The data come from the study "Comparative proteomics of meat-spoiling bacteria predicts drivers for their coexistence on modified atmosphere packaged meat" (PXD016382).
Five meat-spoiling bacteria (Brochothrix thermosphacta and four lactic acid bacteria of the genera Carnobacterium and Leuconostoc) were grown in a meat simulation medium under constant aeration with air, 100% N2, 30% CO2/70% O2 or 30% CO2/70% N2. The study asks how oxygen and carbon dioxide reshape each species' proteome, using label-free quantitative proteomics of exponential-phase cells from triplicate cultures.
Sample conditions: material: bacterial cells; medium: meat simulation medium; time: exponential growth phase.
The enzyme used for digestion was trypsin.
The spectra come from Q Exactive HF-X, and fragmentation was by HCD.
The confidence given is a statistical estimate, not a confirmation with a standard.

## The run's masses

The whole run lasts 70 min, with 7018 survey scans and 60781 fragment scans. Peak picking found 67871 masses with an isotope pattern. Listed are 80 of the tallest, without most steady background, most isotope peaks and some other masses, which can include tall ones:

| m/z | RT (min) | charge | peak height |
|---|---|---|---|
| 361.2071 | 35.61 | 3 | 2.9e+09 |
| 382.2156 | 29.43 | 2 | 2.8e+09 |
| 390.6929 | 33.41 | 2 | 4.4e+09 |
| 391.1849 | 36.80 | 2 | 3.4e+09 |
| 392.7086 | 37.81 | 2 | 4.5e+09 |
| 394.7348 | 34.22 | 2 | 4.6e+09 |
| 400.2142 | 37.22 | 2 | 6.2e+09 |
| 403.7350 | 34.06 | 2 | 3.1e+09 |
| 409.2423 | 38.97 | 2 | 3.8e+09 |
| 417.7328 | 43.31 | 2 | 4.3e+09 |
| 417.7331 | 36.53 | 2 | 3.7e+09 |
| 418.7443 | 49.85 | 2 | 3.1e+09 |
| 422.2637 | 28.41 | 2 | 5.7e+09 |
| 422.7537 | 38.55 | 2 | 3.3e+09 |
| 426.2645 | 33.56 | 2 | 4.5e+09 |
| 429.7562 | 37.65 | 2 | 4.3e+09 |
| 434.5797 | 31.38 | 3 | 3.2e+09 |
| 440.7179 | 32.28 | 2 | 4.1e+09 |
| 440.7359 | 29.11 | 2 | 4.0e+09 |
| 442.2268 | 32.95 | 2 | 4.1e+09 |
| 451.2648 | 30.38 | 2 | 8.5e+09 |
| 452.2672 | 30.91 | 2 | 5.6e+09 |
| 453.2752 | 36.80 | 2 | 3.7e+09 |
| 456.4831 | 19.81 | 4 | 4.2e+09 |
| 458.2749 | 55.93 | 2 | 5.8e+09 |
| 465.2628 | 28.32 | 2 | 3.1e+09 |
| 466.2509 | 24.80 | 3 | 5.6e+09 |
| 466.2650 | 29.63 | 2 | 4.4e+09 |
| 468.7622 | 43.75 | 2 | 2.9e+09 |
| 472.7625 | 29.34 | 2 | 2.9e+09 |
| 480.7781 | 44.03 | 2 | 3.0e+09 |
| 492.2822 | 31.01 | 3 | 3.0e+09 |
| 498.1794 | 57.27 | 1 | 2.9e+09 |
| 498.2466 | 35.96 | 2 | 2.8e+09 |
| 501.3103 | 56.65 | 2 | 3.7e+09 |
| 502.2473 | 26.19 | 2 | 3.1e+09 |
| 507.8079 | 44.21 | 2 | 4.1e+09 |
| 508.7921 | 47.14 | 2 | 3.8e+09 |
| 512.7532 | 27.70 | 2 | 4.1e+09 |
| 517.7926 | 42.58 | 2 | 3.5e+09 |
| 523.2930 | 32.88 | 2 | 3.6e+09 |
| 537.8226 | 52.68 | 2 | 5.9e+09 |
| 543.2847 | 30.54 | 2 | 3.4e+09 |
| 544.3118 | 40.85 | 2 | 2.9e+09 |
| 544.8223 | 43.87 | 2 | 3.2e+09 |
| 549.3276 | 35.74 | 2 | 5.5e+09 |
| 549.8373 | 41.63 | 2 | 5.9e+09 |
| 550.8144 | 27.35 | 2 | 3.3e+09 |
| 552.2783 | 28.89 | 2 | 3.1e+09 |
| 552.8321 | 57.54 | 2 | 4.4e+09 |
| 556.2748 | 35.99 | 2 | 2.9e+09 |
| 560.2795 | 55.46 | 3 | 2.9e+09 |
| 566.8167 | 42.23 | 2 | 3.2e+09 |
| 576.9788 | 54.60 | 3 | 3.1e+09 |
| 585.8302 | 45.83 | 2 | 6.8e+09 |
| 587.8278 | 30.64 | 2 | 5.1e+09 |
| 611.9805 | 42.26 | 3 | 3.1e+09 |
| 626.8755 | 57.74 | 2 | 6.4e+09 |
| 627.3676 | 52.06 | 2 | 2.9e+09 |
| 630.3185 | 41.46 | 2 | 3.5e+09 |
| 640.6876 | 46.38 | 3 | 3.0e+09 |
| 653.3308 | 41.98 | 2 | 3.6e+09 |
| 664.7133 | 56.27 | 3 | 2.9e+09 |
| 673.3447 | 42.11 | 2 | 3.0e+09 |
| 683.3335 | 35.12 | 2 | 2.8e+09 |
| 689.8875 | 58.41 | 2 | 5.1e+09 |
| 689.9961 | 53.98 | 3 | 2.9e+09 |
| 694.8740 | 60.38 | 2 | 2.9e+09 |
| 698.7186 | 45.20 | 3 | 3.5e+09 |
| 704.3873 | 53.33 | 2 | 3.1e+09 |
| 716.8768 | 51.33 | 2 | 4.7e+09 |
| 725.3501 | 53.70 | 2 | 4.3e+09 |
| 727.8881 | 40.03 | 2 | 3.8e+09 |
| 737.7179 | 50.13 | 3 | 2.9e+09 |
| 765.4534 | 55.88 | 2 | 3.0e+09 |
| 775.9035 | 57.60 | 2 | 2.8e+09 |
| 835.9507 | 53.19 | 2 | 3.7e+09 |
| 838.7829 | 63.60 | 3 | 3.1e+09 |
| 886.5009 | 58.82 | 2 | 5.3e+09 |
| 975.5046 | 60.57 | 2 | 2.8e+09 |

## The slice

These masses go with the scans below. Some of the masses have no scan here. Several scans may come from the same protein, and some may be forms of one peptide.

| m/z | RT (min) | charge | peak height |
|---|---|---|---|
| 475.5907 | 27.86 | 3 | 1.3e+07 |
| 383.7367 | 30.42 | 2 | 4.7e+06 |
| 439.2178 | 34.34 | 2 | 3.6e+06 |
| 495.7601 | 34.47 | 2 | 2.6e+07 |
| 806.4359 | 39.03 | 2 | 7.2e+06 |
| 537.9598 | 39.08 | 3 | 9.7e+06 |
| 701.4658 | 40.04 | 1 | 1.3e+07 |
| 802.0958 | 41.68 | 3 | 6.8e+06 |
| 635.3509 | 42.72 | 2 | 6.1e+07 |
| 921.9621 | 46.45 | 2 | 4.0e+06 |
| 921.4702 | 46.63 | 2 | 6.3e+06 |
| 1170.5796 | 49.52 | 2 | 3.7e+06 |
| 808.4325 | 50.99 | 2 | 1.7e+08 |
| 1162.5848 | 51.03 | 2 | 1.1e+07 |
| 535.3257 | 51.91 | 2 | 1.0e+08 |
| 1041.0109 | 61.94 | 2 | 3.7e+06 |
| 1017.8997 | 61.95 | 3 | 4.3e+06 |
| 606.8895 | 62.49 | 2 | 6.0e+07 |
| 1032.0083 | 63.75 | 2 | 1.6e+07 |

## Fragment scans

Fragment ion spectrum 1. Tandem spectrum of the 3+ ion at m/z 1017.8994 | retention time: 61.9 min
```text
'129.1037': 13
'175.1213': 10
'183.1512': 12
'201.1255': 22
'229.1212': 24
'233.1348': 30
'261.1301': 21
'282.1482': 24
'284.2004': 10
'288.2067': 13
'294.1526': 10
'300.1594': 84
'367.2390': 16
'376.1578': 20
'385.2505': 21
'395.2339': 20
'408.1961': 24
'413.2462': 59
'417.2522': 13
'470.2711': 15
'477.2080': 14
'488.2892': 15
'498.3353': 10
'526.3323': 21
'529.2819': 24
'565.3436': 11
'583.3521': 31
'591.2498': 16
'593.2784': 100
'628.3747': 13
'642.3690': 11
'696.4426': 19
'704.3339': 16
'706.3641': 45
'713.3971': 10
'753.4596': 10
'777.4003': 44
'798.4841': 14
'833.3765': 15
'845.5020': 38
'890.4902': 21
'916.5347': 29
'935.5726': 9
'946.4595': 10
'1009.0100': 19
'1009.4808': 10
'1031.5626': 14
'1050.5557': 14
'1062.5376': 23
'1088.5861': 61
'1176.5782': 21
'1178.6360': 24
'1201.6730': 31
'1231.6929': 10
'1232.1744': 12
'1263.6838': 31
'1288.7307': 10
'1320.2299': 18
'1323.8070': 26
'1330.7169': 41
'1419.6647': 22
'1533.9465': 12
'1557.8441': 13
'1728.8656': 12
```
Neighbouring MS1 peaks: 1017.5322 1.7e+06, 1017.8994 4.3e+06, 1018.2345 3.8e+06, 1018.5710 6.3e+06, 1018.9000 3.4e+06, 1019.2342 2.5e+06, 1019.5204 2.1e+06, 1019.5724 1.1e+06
Proposed peptide: EVAILGLGSILKEPIVNENGDLAIGQNM[+15.9949]K, 99%
From: Dihydrolipoamide acetyltransferase component of pyruvate dehydrogenase complex (KII88_07210, A0AB35G0A4)
Fragment annotation: 129.10 (y1-H2O); 201.13 (a2); 229.12 (b2); 282.15 (b3-H2O); 284.20 (internal VAI); 294.15 (y2); 300.16 (b3); 385.25 (a4); 395.23 (b4-H2O); 408.20 (y3); 413.25 (b4); 498.34 (a5); 526.33 (b5); 529.28 (y5-CH4SO); 565.34 (b6-H2O); 583.35 (b6); 593.28 (y5); 642.37 (y6-CH4SO); 696.44 (b7); 706.36 (y6); 753.46 (b8); 777.40 (y7); 890.49 (y8); 935.57 (b10-H2O); 1062.54 (y10); 1176.58 (y11); 1178.64 (y22²⁺); 1263.68 (y24²⁺); 1320.23 (y25²⁺); 1323.81 (b13); 1419.66 (y13); 1533.95 (b15); 1728.87 (y16)

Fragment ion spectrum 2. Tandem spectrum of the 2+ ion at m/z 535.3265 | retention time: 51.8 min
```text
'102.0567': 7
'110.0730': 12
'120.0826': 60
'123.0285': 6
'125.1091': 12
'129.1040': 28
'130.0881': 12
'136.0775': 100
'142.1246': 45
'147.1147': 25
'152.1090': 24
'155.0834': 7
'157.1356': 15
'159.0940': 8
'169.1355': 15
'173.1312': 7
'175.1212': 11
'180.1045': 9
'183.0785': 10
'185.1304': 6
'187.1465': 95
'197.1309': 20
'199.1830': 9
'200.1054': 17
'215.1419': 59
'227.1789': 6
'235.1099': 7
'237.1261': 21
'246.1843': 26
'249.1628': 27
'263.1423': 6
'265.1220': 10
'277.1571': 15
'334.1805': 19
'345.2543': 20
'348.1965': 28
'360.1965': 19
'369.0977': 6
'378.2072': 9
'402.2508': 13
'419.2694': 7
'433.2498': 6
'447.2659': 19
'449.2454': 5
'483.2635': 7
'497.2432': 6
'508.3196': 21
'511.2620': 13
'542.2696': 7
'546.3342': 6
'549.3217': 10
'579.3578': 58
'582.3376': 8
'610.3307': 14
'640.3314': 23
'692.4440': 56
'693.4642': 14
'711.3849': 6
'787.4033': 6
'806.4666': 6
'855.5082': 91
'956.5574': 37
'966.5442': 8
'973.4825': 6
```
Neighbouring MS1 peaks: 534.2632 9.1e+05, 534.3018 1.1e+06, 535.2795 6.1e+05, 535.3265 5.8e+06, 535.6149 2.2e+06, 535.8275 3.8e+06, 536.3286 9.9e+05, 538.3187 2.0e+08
Proposed peptide: LTYLAYVVK, 99%
From: Dihydrolipoamide acetyltransferase component of pyruvate dehydrogenase complex (KII88_07210, A0AB35G0A4)
Fragment annotation: 129.10 (y1-H2O); 130.09 (y1-NH3); 136.08 (Imm-Y); 147.11 (y1); 157.14 (internal LA-CO); 185.13 (internal LA); 187.15 (a2); 197.13 (b2-H2O); 215.14 (b2); 235.11 (internal AY); 237.13 (internal TY-CO); 246.18 (y2); 249.16 (internal YL-CO); 263.14 (internal YV); 265.12 (internal TY); 277.16 (internal YL); 334.18 (internal AYV); 345.25 (y3); 348.20 (internal YLA); 360.20 (b3-H2O); 378.21 (b3); 433.25 (internal AYVV); 447.27 (internal LAYV); 449.25 (internal TYLA); 508.32 (y4); 511.26 (internal YLAY); 579.36 (y5); 692.44 (y6); 855.51 (y7); 956.56 (y8)

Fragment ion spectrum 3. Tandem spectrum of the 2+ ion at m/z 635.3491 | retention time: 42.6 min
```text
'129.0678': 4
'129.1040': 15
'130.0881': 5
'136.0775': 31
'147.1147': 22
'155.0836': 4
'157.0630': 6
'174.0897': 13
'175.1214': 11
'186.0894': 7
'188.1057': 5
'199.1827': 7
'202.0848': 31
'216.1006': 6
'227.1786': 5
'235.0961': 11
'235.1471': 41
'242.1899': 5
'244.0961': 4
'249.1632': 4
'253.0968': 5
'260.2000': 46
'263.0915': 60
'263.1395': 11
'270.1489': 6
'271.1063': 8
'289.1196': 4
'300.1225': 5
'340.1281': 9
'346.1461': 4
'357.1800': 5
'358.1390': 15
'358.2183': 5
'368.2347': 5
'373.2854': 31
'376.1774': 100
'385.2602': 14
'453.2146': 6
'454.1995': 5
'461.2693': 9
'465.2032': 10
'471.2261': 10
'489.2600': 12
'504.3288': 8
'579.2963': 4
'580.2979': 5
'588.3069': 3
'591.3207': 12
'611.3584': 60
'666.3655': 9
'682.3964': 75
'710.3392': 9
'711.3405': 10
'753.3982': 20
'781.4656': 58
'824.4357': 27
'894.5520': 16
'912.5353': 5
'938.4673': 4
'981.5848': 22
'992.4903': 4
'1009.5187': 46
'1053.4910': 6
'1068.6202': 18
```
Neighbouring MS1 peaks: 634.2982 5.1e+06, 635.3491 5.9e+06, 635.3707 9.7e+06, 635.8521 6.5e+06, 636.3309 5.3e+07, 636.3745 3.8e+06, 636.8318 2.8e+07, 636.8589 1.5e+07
Proposed peptide: NSSSLVAPEPLR, 99%
From: Dihydrolipoamide acetyltransferase component of pyruvate dehydrogenase complex (KII88_07210, A0AB35G0A4)
Fragment annotation: 174.09 (a2); 175.12 (y1); 202.08 (b2); 271.11 (b3-H2O); 289.12 (b3); 358.14 (b4-H2O); 368.23 (y3-NH3); 385.26 (y3); 471.23 (b5-H2O); 588.31 (b6); 611.36 (y5); 682.40 (y6); 781.47 (y7); 894.55 (y8); 981.58 (y9); 1068.62 (y10)

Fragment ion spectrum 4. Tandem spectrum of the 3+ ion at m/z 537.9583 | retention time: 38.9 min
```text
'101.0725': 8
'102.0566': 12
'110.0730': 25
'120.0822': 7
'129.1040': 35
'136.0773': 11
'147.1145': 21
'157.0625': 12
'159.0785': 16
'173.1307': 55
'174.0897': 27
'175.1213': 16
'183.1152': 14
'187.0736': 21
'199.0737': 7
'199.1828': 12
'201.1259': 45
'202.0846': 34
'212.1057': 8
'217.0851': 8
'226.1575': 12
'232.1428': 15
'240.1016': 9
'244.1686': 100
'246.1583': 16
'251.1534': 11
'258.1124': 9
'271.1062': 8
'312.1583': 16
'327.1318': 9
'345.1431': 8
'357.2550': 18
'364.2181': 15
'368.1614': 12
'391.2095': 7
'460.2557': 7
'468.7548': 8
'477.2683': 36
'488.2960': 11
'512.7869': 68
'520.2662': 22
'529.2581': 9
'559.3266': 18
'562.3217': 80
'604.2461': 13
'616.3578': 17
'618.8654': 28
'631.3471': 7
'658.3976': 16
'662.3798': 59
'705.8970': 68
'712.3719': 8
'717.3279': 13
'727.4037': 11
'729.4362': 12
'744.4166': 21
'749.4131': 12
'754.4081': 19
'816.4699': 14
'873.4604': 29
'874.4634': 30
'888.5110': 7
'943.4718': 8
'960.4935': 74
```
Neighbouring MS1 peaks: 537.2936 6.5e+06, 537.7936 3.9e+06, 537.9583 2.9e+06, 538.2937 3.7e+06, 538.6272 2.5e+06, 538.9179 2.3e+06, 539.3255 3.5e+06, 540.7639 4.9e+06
Proposed peptide: NSSSLVAPEPLREGR, 99%
From: Dihydrolipoamide acetyltransferase component of pyruvate dehydrogenase complex (KII88_07210, A0AB35G0A4)
Fragment annotation: 102.06 (Imm-E); 174.09 (a2); 175.12 (y1); 202.08 (b2); 232.14 (y2); 271.11 (b3-H2O); 364.22 (y6²⁺); 468.75 (y8-NH3²⁺); 477.27 (y8²⁺); 512.79 (y9²⁺); 562.32 (y10²⁺); 618.87 (y11²⁺); 662.38 (y12²⁺); 705.90 (y13²⁺); 749.41 (y14²⁺)

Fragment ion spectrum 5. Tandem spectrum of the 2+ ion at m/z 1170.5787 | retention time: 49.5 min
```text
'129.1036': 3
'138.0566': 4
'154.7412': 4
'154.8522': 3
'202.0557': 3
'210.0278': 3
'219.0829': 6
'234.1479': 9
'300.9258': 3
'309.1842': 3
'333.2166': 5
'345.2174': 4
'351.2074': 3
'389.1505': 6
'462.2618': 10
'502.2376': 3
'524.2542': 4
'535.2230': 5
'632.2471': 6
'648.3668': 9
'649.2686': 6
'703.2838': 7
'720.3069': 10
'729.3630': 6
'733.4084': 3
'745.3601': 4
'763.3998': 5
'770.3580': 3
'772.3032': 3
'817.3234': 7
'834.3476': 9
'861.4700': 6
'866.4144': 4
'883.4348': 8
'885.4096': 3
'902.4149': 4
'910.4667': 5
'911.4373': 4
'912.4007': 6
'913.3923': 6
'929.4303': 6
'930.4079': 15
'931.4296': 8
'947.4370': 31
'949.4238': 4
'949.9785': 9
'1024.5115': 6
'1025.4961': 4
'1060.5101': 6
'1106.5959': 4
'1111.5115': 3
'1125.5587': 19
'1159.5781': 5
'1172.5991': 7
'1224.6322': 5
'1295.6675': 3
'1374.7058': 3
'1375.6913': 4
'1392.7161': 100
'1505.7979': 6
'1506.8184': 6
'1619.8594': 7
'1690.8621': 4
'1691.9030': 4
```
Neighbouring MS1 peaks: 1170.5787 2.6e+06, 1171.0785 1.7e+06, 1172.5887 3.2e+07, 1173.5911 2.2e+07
Proposed peptide: AM[+15.9949]STQNANIPAVTNFDSVEVSK as its M+1 isotope, 99%
From: Dihydrolipoamide acetyltransferase component of pyruvate dehydrogenase complex (KII88_07210, A0AB35G0A4)
Fragment annotation: 129.10 (y1-H2O); 219.08 (b2); 234.15 (y2); 333.22 (y3); 389.15 (b4-H2O); 462.26 (y4); 535.22 (b5); 632.25 (b6-NH3); 648.37 (y6); 649.27 (b6); 703.28 (b7-NH3); 720.31 (b7); 763.40 (y7); 770.36 (b8-CH4SO); 817.32 (b8-NH3); 834.35 (b8); 883.43 (b9-CH4SO); 910.47 (y8); 929.43 (b9-H2O); 930.41 (b9-NH3); 947.44 (b9); 1024.51 (y9); 1125.56 (y10); 1224.63 (y11); 1295.67 (y12); 1374.71 (y13-H2O); 1375.69 (y13-NH3); 1392.72 (y13); 1505.80 (y14); 1619.86 (y15); 1690.86 (y16)

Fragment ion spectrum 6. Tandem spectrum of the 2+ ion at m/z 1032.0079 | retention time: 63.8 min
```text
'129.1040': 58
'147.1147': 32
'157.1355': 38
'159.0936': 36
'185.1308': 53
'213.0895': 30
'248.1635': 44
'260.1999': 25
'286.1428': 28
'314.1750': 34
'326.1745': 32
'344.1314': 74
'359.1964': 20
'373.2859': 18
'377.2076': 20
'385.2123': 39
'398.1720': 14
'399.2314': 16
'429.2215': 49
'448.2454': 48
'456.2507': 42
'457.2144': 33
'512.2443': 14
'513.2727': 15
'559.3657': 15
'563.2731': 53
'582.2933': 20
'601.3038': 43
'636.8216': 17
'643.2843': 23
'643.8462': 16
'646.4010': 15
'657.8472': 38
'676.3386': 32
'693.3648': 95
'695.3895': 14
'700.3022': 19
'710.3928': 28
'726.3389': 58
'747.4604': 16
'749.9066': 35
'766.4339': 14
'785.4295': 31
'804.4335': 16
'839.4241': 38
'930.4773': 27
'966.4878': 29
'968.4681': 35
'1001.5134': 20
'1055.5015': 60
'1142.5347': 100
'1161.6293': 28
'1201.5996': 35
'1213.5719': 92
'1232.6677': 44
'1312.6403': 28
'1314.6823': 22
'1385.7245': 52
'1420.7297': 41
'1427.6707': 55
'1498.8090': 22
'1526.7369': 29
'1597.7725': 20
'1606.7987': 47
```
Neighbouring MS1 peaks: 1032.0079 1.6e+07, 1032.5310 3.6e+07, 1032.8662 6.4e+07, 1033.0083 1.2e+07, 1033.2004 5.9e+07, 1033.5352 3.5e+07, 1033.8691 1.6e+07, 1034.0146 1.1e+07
Proposed peptide: MPDIGEGMAEGDITSWLIK, 99%
From: Dihydrolipoamide acetyltransferase component of pyruvate dehydrogenase complex (KII88_07210, A0AB35G0A4)
Fragment annotation: 129.10 (y1-H2O); 147.11 (y1); 159.09 (Imm-W); 260.20 (y2); 286.14 (internal DIG); 326.17 (internal PDI); 344.13 (b3); 373.29 (y3); 429.22 (a4); 457.21 (b4); 512.24 (internal PDIGE); 559.37 (y4); 643.28 (b6); 646.40 (y5); 700.30 (b7); 966.49 (y18²⁺); 1161.63 (y10); 1232.67 (y11); 1420.73 (y13); 1606.80 (y15)
Apparently also in the isolation window: AIEAAGYKPGQDIAIAVDVASSELYDAETK (3+, m/z 1032.53): 185.13 (b2); 248.16 (y2); 314.18 (b3); 377.21 (y3); 385.21 (b4); 448.25 (y4); 456.25 (b5); 513.27 (b6); 563.27 (y5); 676.34 (b7); 726.34 (y6); 804.43 (b8); 839.42 (y7); 968.47 (y8); 1055.50 (y9); 1142.53 (y10); 1201.60 (b12); 1213.57 (y11); 1312.64 (y12); 1314.68 (b13); 1385.72 (b14); 1427.67 (y13); 1498.81 (b15); 1526.74 (y14); 1597.77 (y15)

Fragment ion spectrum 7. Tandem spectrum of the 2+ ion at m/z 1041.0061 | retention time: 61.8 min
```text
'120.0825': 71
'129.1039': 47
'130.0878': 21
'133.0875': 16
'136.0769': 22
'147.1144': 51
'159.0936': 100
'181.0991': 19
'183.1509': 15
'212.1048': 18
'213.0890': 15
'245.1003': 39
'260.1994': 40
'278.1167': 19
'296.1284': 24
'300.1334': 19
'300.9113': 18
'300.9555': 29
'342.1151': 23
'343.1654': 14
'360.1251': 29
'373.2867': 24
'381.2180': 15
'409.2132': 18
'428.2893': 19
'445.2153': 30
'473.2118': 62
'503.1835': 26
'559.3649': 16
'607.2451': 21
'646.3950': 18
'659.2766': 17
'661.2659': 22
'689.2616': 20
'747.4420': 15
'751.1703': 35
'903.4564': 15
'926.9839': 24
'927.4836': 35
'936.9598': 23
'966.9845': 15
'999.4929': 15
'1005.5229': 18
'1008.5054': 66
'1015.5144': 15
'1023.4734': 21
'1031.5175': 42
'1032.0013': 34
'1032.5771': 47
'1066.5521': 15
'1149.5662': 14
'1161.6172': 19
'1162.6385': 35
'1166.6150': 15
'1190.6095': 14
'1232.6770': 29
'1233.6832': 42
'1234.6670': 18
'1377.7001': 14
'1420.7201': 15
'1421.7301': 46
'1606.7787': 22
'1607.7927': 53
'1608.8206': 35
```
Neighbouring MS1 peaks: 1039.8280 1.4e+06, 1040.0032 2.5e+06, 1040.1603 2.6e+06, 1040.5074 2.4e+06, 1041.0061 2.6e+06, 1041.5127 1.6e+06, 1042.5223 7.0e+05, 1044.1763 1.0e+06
Proposed peptide: M[+15.9949]PDIGEGMAEGDITSWLIK as its M+2 isotope, 95%
From: Dihydrolipoamide acetyltransferase component of pyruvate dehydrogenase complex (KII88_07210, A0AB35G0A4)
Fragment annotation: 129.10 (y1-H2O); 130.09 (y1-NH3); 147.11 (y1); 159.09 (Imm-W); 181.10 (b2-CH4SO); 245.10 (b2); 260.20 (y2); 296.13 (b3-CH4SO); 342.12 (b3-H2O); 360.13 (b3); 373.29 (y3); 409.21 (b4-CH4SO); 445.22 (a4); 473.21 (b4); 559.36 (y4); 646.40 (y5); 659.28 (b6); 747.44 (y6); 1032.58 (y9); 1161.62 (y10); 1232.68 (y11); 1233.68 (y11 isotope); 1420.72 (y13); 1421.73 (y13 isotope); 1606.78 (y15); 1607.79 (y15 isotope)

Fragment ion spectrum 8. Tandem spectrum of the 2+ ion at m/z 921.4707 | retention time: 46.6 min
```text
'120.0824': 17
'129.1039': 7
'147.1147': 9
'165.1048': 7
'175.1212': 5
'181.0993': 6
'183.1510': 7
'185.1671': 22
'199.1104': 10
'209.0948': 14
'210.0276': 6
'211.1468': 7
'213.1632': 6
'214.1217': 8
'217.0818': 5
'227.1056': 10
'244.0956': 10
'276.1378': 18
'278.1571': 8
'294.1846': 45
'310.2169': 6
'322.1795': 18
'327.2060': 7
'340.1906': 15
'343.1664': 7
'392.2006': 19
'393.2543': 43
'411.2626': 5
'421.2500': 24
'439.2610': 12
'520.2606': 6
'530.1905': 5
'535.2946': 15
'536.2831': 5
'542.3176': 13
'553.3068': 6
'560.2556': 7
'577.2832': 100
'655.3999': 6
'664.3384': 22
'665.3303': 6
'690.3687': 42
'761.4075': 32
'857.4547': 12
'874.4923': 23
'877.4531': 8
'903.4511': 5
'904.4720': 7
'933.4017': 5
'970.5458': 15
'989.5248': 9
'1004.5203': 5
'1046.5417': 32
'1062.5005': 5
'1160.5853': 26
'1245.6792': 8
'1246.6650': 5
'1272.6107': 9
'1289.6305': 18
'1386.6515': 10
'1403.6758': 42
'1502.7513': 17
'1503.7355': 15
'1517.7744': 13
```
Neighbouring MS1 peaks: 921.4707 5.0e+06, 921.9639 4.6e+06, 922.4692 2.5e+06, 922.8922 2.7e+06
Proposed peptide: EPIVNENGDLAIGQNMK, 99%
From: Dihydrolipoamide acetyltransferase component of pyruvate dehydrogenase complex (KII88_07210, A0AB35G0A4)
Fragment annotation: 129.10 (y1-H2O); 147.11 (y1); 183.15 (internal PI-CO); 185.17 (internal IV-CO); 199.11 (a2); 209.09 (b2-H2O); 211.15 (internal PI); 213.16 (internal IV); 214.12 (internal VN); 227.11 (b2); 244.10 (internal NE); 278.16 (y2); 310.22 (internal PIV); 322.18 (b3-H2O); 327.21 (internal IVN); 340.19 (b3); 343.17 (internal VNE); 392.20 (y3); 411.26 (a4); 421.25 (b4-H2O); 439.26 (b4); 520.26 (y4); 535.29 (b5-H2O); 536.28 (b5-NH3); 553.31 (b5); 560.26 (y5-NH3); 577.28 (y5); 664.34 (b6-H2O); 690.37 (y6); 761.41 (y7); 874.49 (y8); 989.52 (y9); 1046.54 (y10); 1160.59 (y11); 1272.61 (y12-NH3); 1289.63 (y12); 1386.65 (y13-NH3); 1403.68 (y13); 1502.75 (y14)

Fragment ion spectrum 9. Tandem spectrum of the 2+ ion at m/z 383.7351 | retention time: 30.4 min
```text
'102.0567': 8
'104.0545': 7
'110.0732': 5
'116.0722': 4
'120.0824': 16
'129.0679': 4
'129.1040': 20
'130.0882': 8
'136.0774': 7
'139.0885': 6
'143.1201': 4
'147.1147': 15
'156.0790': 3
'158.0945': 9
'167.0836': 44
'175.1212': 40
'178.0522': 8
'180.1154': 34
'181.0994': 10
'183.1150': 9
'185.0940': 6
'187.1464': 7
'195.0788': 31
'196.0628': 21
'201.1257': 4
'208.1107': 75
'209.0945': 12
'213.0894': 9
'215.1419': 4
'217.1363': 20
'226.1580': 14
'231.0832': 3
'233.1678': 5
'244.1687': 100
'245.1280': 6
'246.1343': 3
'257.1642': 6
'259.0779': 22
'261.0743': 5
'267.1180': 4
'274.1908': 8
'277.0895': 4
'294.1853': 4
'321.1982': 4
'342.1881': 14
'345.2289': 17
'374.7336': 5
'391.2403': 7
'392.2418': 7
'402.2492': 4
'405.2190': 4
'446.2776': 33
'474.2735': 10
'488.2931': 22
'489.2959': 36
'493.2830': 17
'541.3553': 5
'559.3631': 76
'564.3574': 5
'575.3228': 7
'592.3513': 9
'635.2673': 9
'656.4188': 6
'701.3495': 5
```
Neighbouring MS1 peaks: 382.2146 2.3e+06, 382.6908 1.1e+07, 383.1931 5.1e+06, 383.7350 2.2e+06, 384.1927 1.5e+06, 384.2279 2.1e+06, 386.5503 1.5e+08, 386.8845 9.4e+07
Proposed peptide: unassigned

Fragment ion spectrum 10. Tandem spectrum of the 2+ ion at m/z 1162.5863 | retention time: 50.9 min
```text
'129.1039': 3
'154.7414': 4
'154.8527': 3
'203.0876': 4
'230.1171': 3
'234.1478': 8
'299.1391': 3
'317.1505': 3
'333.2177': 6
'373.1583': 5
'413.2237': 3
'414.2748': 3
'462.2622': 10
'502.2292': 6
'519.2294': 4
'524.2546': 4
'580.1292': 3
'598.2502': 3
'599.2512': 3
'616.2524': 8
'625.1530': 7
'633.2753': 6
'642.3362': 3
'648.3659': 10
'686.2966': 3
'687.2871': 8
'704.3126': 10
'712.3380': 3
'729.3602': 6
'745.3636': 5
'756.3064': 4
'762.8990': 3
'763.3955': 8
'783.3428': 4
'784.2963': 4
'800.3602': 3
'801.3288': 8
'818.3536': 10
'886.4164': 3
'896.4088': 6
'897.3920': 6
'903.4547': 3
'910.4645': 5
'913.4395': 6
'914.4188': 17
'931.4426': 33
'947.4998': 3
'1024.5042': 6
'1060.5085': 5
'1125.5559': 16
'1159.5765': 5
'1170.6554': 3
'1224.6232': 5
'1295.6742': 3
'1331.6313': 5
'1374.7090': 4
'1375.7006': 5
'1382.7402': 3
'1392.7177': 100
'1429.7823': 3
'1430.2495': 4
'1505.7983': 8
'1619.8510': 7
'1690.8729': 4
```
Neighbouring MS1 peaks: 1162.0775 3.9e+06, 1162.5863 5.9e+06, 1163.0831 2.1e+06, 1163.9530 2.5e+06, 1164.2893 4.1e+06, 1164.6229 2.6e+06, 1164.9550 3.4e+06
Proposed peptide: AMSTQNANIPAVTNFDSVEVSK as its M+1 isotope, 99%
From: Dihydrolipoamide acetyltransferase component of pyruvate dehydrogenase complex (KII88_07210, A0AB35G0A4)
Fragment annotation: 129.10 (y1-H2O); 203.09 (b2); 230.12 (internal TQ); 234.15 (y2); 299.14 (internal STQ-H2O); 317.15 (internal STQ); 333.22 (y3); 373.16 (b4-H2O); 462.26 (y4); 519.23 (b5); 616.25 (b6-NH3); 633.28 (b6); 648.37 (y6); 686.30 (b7-H2O); 687.29 (b7-NH3); 704.31 (b7); 763.40 (y7); 801.33 (b8-NH3); 818.35 (b8); 910.46 (y8); 913.44 (b9-H2O); 914.42 (b9-NH3); 931.44 (b9); 1024.50 (y9); 1125.56 (y10); 1224.62 (y11); 1295.67 (y12); 1374.71 (y13-H2O); 1375.70 (y13-NH3); 1392.72 (y13); 1505.80 (y14); 1619.85 (y15); 1690.87 (y16)

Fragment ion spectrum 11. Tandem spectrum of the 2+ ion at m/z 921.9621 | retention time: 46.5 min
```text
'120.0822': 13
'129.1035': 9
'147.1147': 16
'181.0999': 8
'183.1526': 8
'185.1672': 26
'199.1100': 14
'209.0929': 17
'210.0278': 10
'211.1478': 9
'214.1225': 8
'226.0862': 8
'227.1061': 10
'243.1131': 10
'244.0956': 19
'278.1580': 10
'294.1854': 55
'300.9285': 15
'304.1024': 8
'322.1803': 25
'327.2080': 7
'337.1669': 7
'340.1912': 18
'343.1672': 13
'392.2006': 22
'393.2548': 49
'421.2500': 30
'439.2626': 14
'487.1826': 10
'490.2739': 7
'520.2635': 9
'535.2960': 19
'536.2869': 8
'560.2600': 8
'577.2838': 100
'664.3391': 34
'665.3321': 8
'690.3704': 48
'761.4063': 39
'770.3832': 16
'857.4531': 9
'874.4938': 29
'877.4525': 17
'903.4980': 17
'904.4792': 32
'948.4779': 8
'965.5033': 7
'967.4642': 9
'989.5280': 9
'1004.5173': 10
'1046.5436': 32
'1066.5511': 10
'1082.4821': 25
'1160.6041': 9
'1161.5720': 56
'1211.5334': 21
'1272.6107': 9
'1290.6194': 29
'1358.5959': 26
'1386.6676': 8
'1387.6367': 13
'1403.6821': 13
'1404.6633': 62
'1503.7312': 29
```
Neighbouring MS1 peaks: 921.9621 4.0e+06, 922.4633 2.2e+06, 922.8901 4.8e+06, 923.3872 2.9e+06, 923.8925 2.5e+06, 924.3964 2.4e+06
Compared with scan 8, this peptide measures about 0.98 Da heavier. Recurring here: that scan's y3, y4, y5, y6, y7, y8, y9 and y10. Shifted by that mass: that scan's y11 to 1161.57, y12 to 1290.62, y13 to 1404.66, y14 to 1503.73.
Proposed peptide: EPIVNEN[+0.9840]GDLAIGQNMK, 99%
From: Dihydrolipoamide acetyltransferase component of pyruvate dehydrogenase complex (KII88_07210, A0AB35G0A4)
Fragment annotation: 129.10 (y1-H2O); 147.11 (y1); 183.15 (internal PI-CO); 199.11 (a2); 209.09 (b2-H2O); 211.15 (internal PI); 214.12 (internal VN); 226.09 (internal NE-H2O); 227.11 (b2); 243.11 (internal QN); 244.10 (internal NE); 278.16 (y2); 322.18 (b3-H2O); 327.21 (internal IVN); 340.19 (b3); 343.17 (internal VNE); 392.20 (y3); 421.25 (b4-H2O); 439.26 (b4); 520.26 (y4); 535.30 (b5-H2O); 560.26 (y5-NH3); 577.28 (y5); 664.34 (b6-H2O); 690.37 (y6); 761.41 (y7); 874.49 (y8); 989.53 (y9); 1046.54 (y10); 1161.57 (y11); 1272.61 (y12-H2O); 1290.62 (y12); 1387.64 (y13-NH3); 1404.66 (y13); 1503.73 (y14)

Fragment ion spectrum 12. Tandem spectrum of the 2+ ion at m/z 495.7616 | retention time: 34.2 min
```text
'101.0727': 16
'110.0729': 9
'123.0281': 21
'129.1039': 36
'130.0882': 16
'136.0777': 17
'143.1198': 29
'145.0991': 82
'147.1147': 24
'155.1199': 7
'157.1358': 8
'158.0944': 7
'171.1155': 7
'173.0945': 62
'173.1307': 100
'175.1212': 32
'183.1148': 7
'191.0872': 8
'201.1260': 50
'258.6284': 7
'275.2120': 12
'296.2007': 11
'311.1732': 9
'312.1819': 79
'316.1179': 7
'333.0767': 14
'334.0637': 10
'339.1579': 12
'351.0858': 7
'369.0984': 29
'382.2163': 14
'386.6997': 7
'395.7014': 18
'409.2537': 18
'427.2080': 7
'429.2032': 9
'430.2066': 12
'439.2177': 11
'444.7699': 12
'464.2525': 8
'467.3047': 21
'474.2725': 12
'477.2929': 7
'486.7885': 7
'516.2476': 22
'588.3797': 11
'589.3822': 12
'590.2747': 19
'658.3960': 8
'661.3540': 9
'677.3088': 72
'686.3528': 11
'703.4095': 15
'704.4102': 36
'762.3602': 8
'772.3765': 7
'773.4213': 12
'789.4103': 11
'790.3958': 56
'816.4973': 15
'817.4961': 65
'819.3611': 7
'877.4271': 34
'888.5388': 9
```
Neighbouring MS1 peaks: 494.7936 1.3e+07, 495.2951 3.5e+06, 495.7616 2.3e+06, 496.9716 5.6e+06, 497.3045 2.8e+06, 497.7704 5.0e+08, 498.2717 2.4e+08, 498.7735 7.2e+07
Proposed peptide: LSLSYDHR, 99%
From: Dihydrolipoamide acetyltransferase component of pyruvate dehydrogenase complex (KII88_07210, A0AB35G0A4)
Fragment annotation: 110.07 (Imm-H); 136.08 (Imm-Y); 158.09 (y1-NH3); 173.13 (a2); 175.12 (y1); 183.11 (b2-H2O); 201.13 (b2); 296.20 (b3-H2O); 312.18 (y2); 339.16 (y5²⁺); 386.70 (y6-H2O²⁺); 395.70 (y6²⁺); 427.21 (y3); 439.22 (y7²⁺); 590.27 (y4); 677.31 (y5); 772.38 (y6-H2O); 790.40 (y6); 877.43 (y7)

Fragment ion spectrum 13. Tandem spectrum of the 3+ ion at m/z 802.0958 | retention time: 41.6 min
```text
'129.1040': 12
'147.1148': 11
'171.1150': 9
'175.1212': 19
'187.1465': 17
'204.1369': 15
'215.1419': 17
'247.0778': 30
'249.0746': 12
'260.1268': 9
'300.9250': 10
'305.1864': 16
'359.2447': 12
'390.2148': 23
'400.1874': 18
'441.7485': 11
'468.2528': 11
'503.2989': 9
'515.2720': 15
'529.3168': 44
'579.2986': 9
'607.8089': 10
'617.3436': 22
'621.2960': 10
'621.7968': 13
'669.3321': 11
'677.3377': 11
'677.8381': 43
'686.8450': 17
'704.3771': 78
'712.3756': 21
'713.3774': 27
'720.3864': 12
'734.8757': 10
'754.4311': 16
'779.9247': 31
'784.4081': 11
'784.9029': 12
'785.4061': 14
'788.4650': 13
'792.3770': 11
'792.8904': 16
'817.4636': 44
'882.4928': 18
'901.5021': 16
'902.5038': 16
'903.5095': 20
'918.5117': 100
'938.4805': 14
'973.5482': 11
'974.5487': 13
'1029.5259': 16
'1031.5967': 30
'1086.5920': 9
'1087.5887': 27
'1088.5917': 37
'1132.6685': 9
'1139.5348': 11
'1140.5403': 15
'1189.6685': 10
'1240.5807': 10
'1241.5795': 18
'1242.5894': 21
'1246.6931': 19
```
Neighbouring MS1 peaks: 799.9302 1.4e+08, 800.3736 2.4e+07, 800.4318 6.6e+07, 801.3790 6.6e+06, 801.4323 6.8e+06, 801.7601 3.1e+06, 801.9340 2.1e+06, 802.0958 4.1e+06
Proposed peptide: TGTIRPQQM[+15.9949]QGGTITISNLGSAR as its M+1 isotope, 99%
From: Dihydrolipoamide acetyltransferase component of pyruvate dehydrogenase complex (KII88_07210, A0AB35G0A4)
Fragment annotation: 171.12 (internal LG); 175.12 (y1); 187.15 (internal TI-CO); 215.14 (internal TI); 260.13 (b3); 390.21 (y4); 441.75 (b8²⁺); 503.30 (y5); 515.27 (b9²⁺); 529.32 (b5); 579.30 (b10²⁺); 607.81 (b11²⁺); 617.34 (y6); 677.84 (b13-H2O²⁺); 686.85 (b13²⁺); 704.38 (y7); 734.88 (b14-NH3²⁺); 754.43 (b7); 784.90 (b15-H2O²⁺); 785.41 (b15-H2O²⁺ isotope); 817.46 (y8); 882.49 (b8); 918.51 (y9); 1029.53 (b9); 1031.60 (y10); 1189.67 (y12); 1246.69 (y13)

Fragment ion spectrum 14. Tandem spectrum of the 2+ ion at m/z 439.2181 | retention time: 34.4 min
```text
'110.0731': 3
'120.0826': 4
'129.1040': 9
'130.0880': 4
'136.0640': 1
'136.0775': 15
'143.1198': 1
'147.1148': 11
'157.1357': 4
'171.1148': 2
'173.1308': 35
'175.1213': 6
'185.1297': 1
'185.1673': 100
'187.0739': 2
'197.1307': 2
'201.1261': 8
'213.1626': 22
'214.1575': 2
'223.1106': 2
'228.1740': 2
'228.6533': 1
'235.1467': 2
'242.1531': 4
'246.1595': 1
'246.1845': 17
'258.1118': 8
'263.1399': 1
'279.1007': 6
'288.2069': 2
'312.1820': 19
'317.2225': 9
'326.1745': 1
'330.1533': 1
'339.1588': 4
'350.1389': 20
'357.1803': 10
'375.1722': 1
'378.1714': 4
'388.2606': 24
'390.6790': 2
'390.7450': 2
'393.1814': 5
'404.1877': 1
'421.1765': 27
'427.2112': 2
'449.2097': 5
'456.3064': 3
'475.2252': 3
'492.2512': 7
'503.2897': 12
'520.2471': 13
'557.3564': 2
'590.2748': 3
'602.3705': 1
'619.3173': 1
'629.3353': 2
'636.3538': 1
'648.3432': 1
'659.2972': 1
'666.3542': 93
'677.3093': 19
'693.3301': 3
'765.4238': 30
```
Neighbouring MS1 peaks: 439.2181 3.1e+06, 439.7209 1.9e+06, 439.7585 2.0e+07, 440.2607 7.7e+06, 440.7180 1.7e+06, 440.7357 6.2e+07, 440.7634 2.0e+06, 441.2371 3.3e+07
Compared with scan 12, the neutral mass is about 113.09 Da lighter. Recurring here: scan 12's y1, y2, y3, y4, y5 and y5²⁺.
Proposed peptide: SLSYDHR, 75%; alternatively other, 25%
From: Dihydrolipoamide acetyltransferase component of pyruvate dehydrogenase complex (KII88_07210, A0AB35G0A4), if the peptide is right
Fragment annotation: 110.07 (Imm-H); 136.08 (Imm-Y); 173.13 (a2); 175.12 (y1); 201.13 (b2); 312.18 (y2); 330.15 (y5-H2O²⁺); 339.16 (y5²⁺); 427.21 (y3); 590.27 (y4); 659.30 (y5-H2O); 677.31 (y5)

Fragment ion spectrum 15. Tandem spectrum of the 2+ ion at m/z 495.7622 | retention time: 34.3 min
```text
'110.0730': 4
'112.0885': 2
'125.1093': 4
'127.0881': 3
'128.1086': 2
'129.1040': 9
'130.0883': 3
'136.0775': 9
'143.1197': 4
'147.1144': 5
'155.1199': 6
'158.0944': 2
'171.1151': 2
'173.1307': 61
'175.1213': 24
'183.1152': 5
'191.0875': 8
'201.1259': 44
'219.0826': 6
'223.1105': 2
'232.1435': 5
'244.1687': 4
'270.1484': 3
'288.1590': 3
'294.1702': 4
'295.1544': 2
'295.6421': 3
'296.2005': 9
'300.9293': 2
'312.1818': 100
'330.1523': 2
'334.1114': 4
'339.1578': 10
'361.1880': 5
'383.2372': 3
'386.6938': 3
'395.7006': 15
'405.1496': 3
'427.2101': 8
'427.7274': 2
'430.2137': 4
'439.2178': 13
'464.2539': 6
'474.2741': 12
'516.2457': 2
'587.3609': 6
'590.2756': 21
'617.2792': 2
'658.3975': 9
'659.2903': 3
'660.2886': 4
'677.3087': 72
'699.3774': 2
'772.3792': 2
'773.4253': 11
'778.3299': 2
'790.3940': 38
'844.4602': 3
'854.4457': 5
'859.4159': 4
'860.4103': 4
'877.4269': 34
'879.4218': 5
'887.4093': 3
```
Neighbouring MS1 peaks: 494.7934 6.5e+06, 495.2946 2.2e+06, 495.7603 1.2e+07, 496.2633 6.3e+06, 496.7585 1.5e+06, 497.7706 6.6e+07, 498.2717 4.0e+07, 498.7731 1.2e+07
Same precursor as scan 12 and at about the same time. Shared peaks include scan 12's y3, y4, y5, y5²⁺, y6, y6²⁺, y7 and y7²⁺.
Proposed peptide: LSLSYDHR, 99%
From: Dihydrolipoamide acetyltransferase component of pyruvate dehydrogenase complex (KII88_07210, A0AB35G0A4)
Fragment annotation: 110.07 (Imm-H); 112.09 (Imm-R-NH3); 136.08 (Imm-Y); 158.09 (y1-NH3); 173.13 (a2); 175.12 (y1); 183.12 (b2-H2O); 201.13 (b2); 270.15 (internal SLS-H2O); 288.16 (internal SLS); 294.17 (y2-H2O); 295.15 (y2-NH3); 295.64 (y4²⁺); 296.20 (b3-H2O); 312.18 (y2); 330.15 (y5-H2O²⁺); 339.16 (y5²⁺); 383.24 (b4-H2O); 386.69 (y6-H2O²⁺); 395.70 (y6²⁺); 427.21 (y3); 430.21 (y7-H2O²⁺); 439.22 (y7²⁺); 590.28 (y4); 660.29 (y5-NH3); 677.31 (y5); 772.38 (y6-H2O); 790.39 (y6); 859.42 (y7-H2O); 877.43 (y7)
Apparently also in the isolation window: M[+15.9949]ADAIIEGR (2+, m/z 496.25): 219.08 (b2); 232.14 (y2); 334.11 (b3); 361.19 (y3); 405.15 (b4); 474.27 (y4); 587.36 (y5); 658.40 (y6); 773.43 (y7); 844.46 (y8)

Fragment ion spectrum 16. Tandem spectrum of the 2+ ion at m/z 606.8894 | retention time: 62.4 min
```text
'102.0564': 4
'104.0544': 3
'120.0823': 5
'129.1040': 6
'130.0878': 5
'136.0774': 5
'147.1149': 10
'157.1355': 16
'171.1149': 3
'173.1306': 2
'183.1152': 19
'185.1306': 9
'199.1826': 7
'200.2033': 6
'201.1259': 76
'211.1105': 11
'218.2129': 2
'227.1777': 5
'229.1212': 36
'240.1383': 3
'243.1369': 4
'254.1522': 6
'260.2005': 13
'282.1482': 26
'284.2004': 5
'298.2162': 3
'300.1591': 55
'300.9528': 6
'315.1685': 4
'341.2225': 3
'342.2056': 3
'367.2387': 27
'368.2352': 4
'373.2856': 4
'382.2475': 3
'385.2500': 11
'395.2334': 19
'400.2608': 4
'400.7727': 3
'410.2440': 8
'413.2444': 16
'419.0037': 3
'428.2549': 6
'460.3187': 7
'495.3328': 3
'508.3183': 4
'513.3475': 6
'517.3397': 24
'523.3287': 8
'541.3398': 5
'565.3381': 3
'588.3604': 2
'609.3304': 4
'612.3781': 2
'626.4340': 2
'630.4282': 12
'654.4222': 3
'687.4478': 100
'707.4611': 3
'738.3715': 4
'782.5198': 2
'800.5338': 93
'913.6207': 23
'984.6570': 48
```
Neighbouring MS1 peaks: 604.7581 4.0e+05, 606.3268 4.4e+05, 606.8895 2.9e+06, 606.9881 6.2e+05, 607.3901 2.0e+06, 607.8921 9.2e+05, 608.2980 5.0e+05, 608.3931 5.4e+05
Against scan 1, this peptide measures about 1838.91 Da lighter. Shared peaks include that scan's b2, b3 and b4. Moved by the same mass, divided by the ion's charge: that scan's y25²⁺ to 400.77 (y8²⁺ here).
Proposed peptide: EVAILGLGSILK, 99%
From: Dihydrolipoamide acetyltransferase component of pyruvate dehydrogenase complex (KII88_07210, A0AB35G0A4)
Fragment annotation: 102.06 (a1); 129.10 (y1-H2O); 130.09 (y1-NH3); 147.11 (y1); 157.14 (internal AI-CO); 171.11 (internal VA); 185.13 (internal AI); 199.18 (internal IL-CO); 201.13 (a2); 211.11 (b2-H2O); 227.18 (internal IL); 229.12 (b2); 260.20 (y2); 282.15 (b3-H2O); 284.20 (internal VAI); 298.22 (internal AIL); 300.16 (b3); 315.17 (internal GLGS); 341.22 (internal LGLG); 373.29 (y3); 385.25 (a4); 395.23 (b4-H2O); 400.77 (y8²⁺); 413.24 (b4); 460.32 (y4); 508.32 (b5-H2O); 517.34 (y5); 565.34 (b6-H2O); 630.43 (y6); 687.45 (y7); 782.52 (y8-H2O); 800.53 (y8); 913.62 (y9); 984.66 (y10)

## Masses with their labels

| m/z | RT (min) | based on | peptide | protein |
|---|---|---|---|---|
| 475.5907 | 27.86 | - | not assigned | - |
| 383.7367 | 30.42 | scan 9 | not assigned | - |
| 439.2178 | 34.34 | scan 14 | SLSYDHR (uncertain) | Dihydrolipoamide acetyltransferase component of pyruvate dehydrogenase complex (A0AB35G0A4), if the peptide is right |
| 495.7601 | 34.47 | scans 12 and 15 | LSLSYDHR | Dihydrolipoamide acetyltransferase component of pyruvate dehydrogenase complex (A0AB35G0A4) |
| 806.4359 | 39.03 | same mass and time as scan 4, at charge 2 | NSSSLVAPEPLREGR | Dihydrolipoamide acetyltransferase component of pyruvate dehydrogenase complex (A0AB35G0A4) |
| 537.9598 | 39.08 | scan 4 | NSSSLVAPEPLREGR | Dihydrolipoamide acetyltransferase component of pyruvate dehydrogenase complex (A0AB35G0A4) |
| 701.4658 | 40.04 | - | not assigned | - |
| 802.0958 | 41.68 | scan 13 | TGTIRPQQM[+15.9949]QGGTITISNLGSAR as its M+1 isotope | Dihydrolipoamide acetyltransferase component of pyruvate dehydrogenase complex (A0AB35G0A4) |
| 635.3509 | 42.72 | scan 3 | NSSSLVAPEPLR | Dihydrolipoamide acetyltransferase component of pyruvate dehydrogenase complex (A0AB35G0A4) |
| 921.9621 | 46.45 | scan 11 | EPIVNEN[+0.9840]GDLAIGQNMK | Dihydrolipoamide acetyltransferase component of pyruvate dehydrogenase complex (A0AB35G0A4) |
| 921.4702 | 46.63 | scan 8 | EPIVNENGDLAIGQNMK | Dihydrolipoamide acetyltransferase component of pyruvate dehydrogenase complex (A0AB35G0A4) |
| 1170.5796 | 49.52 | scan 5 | AM[+15.9949]STQNANIPAVTNFDSVEVSK as its M+1 isotope | Dihydrolipoamide acetyltransferase component of pyruvate dehydrogenase complex (A0AB35G0A4) |
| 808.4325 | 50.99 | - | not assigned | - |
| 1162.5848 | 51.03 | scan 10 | AMSTQNANIPAVTNFDSVEVSK as its M+1 isotope | Dihydrolipoamide acetyltransferase component of pyruvate dehydrogenase complex (A0AB35G0A4) |
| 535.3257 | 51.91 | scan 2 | LTYLAYVVK | Dihydrolipoamide acetyltransferase component of pyruvate dehydrogenase complex (A0AB35G0A4) |
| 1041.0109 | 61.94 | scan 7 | M[+15.9949]PDIGEGMAEGDITSWLIK as its M+2 isotope | Dihydrolipoamide acetyltransferase component of pyruvate dehydrogenase complex (A0AB35G0A4) |
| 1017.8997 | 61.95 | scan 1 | EVAILGLGSILKEPIVNENGDLAIGQNM[+15.9949]K | Dihydrolipoamide acetyltransferase component of pyruvate dehydrogenase complex (A0AB35G0A4) |
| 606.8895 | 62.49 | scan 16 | EVAILGLGSILK | Dihydrolipoamide acetyltransferase component of pyruvate dehydrogenase complex (A0AB35G0A4) |
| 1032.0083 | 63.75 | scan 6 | MPDIGEGMAEGDITSWLIK | Dihydrolipoamide acetyltransferase component of pyruvate dehydrogenase complex (A0AB35G0A4) |

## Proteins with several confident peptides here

- Scans 1, 2, 3, 4, 5, 6, 7, 8, 10, 11, 12, 13, 15 and 16: 10 peptides of Dihydrolipoamide acetyltransferase component of pyruvate dehydrogenase complex (KII88_07210, A0AB35G0A4). These scans cover residues 7-25, 184-198, 211-232, 251-259, 329-351 and 363-399 of its 427 residues. Scan 14 may belong here too.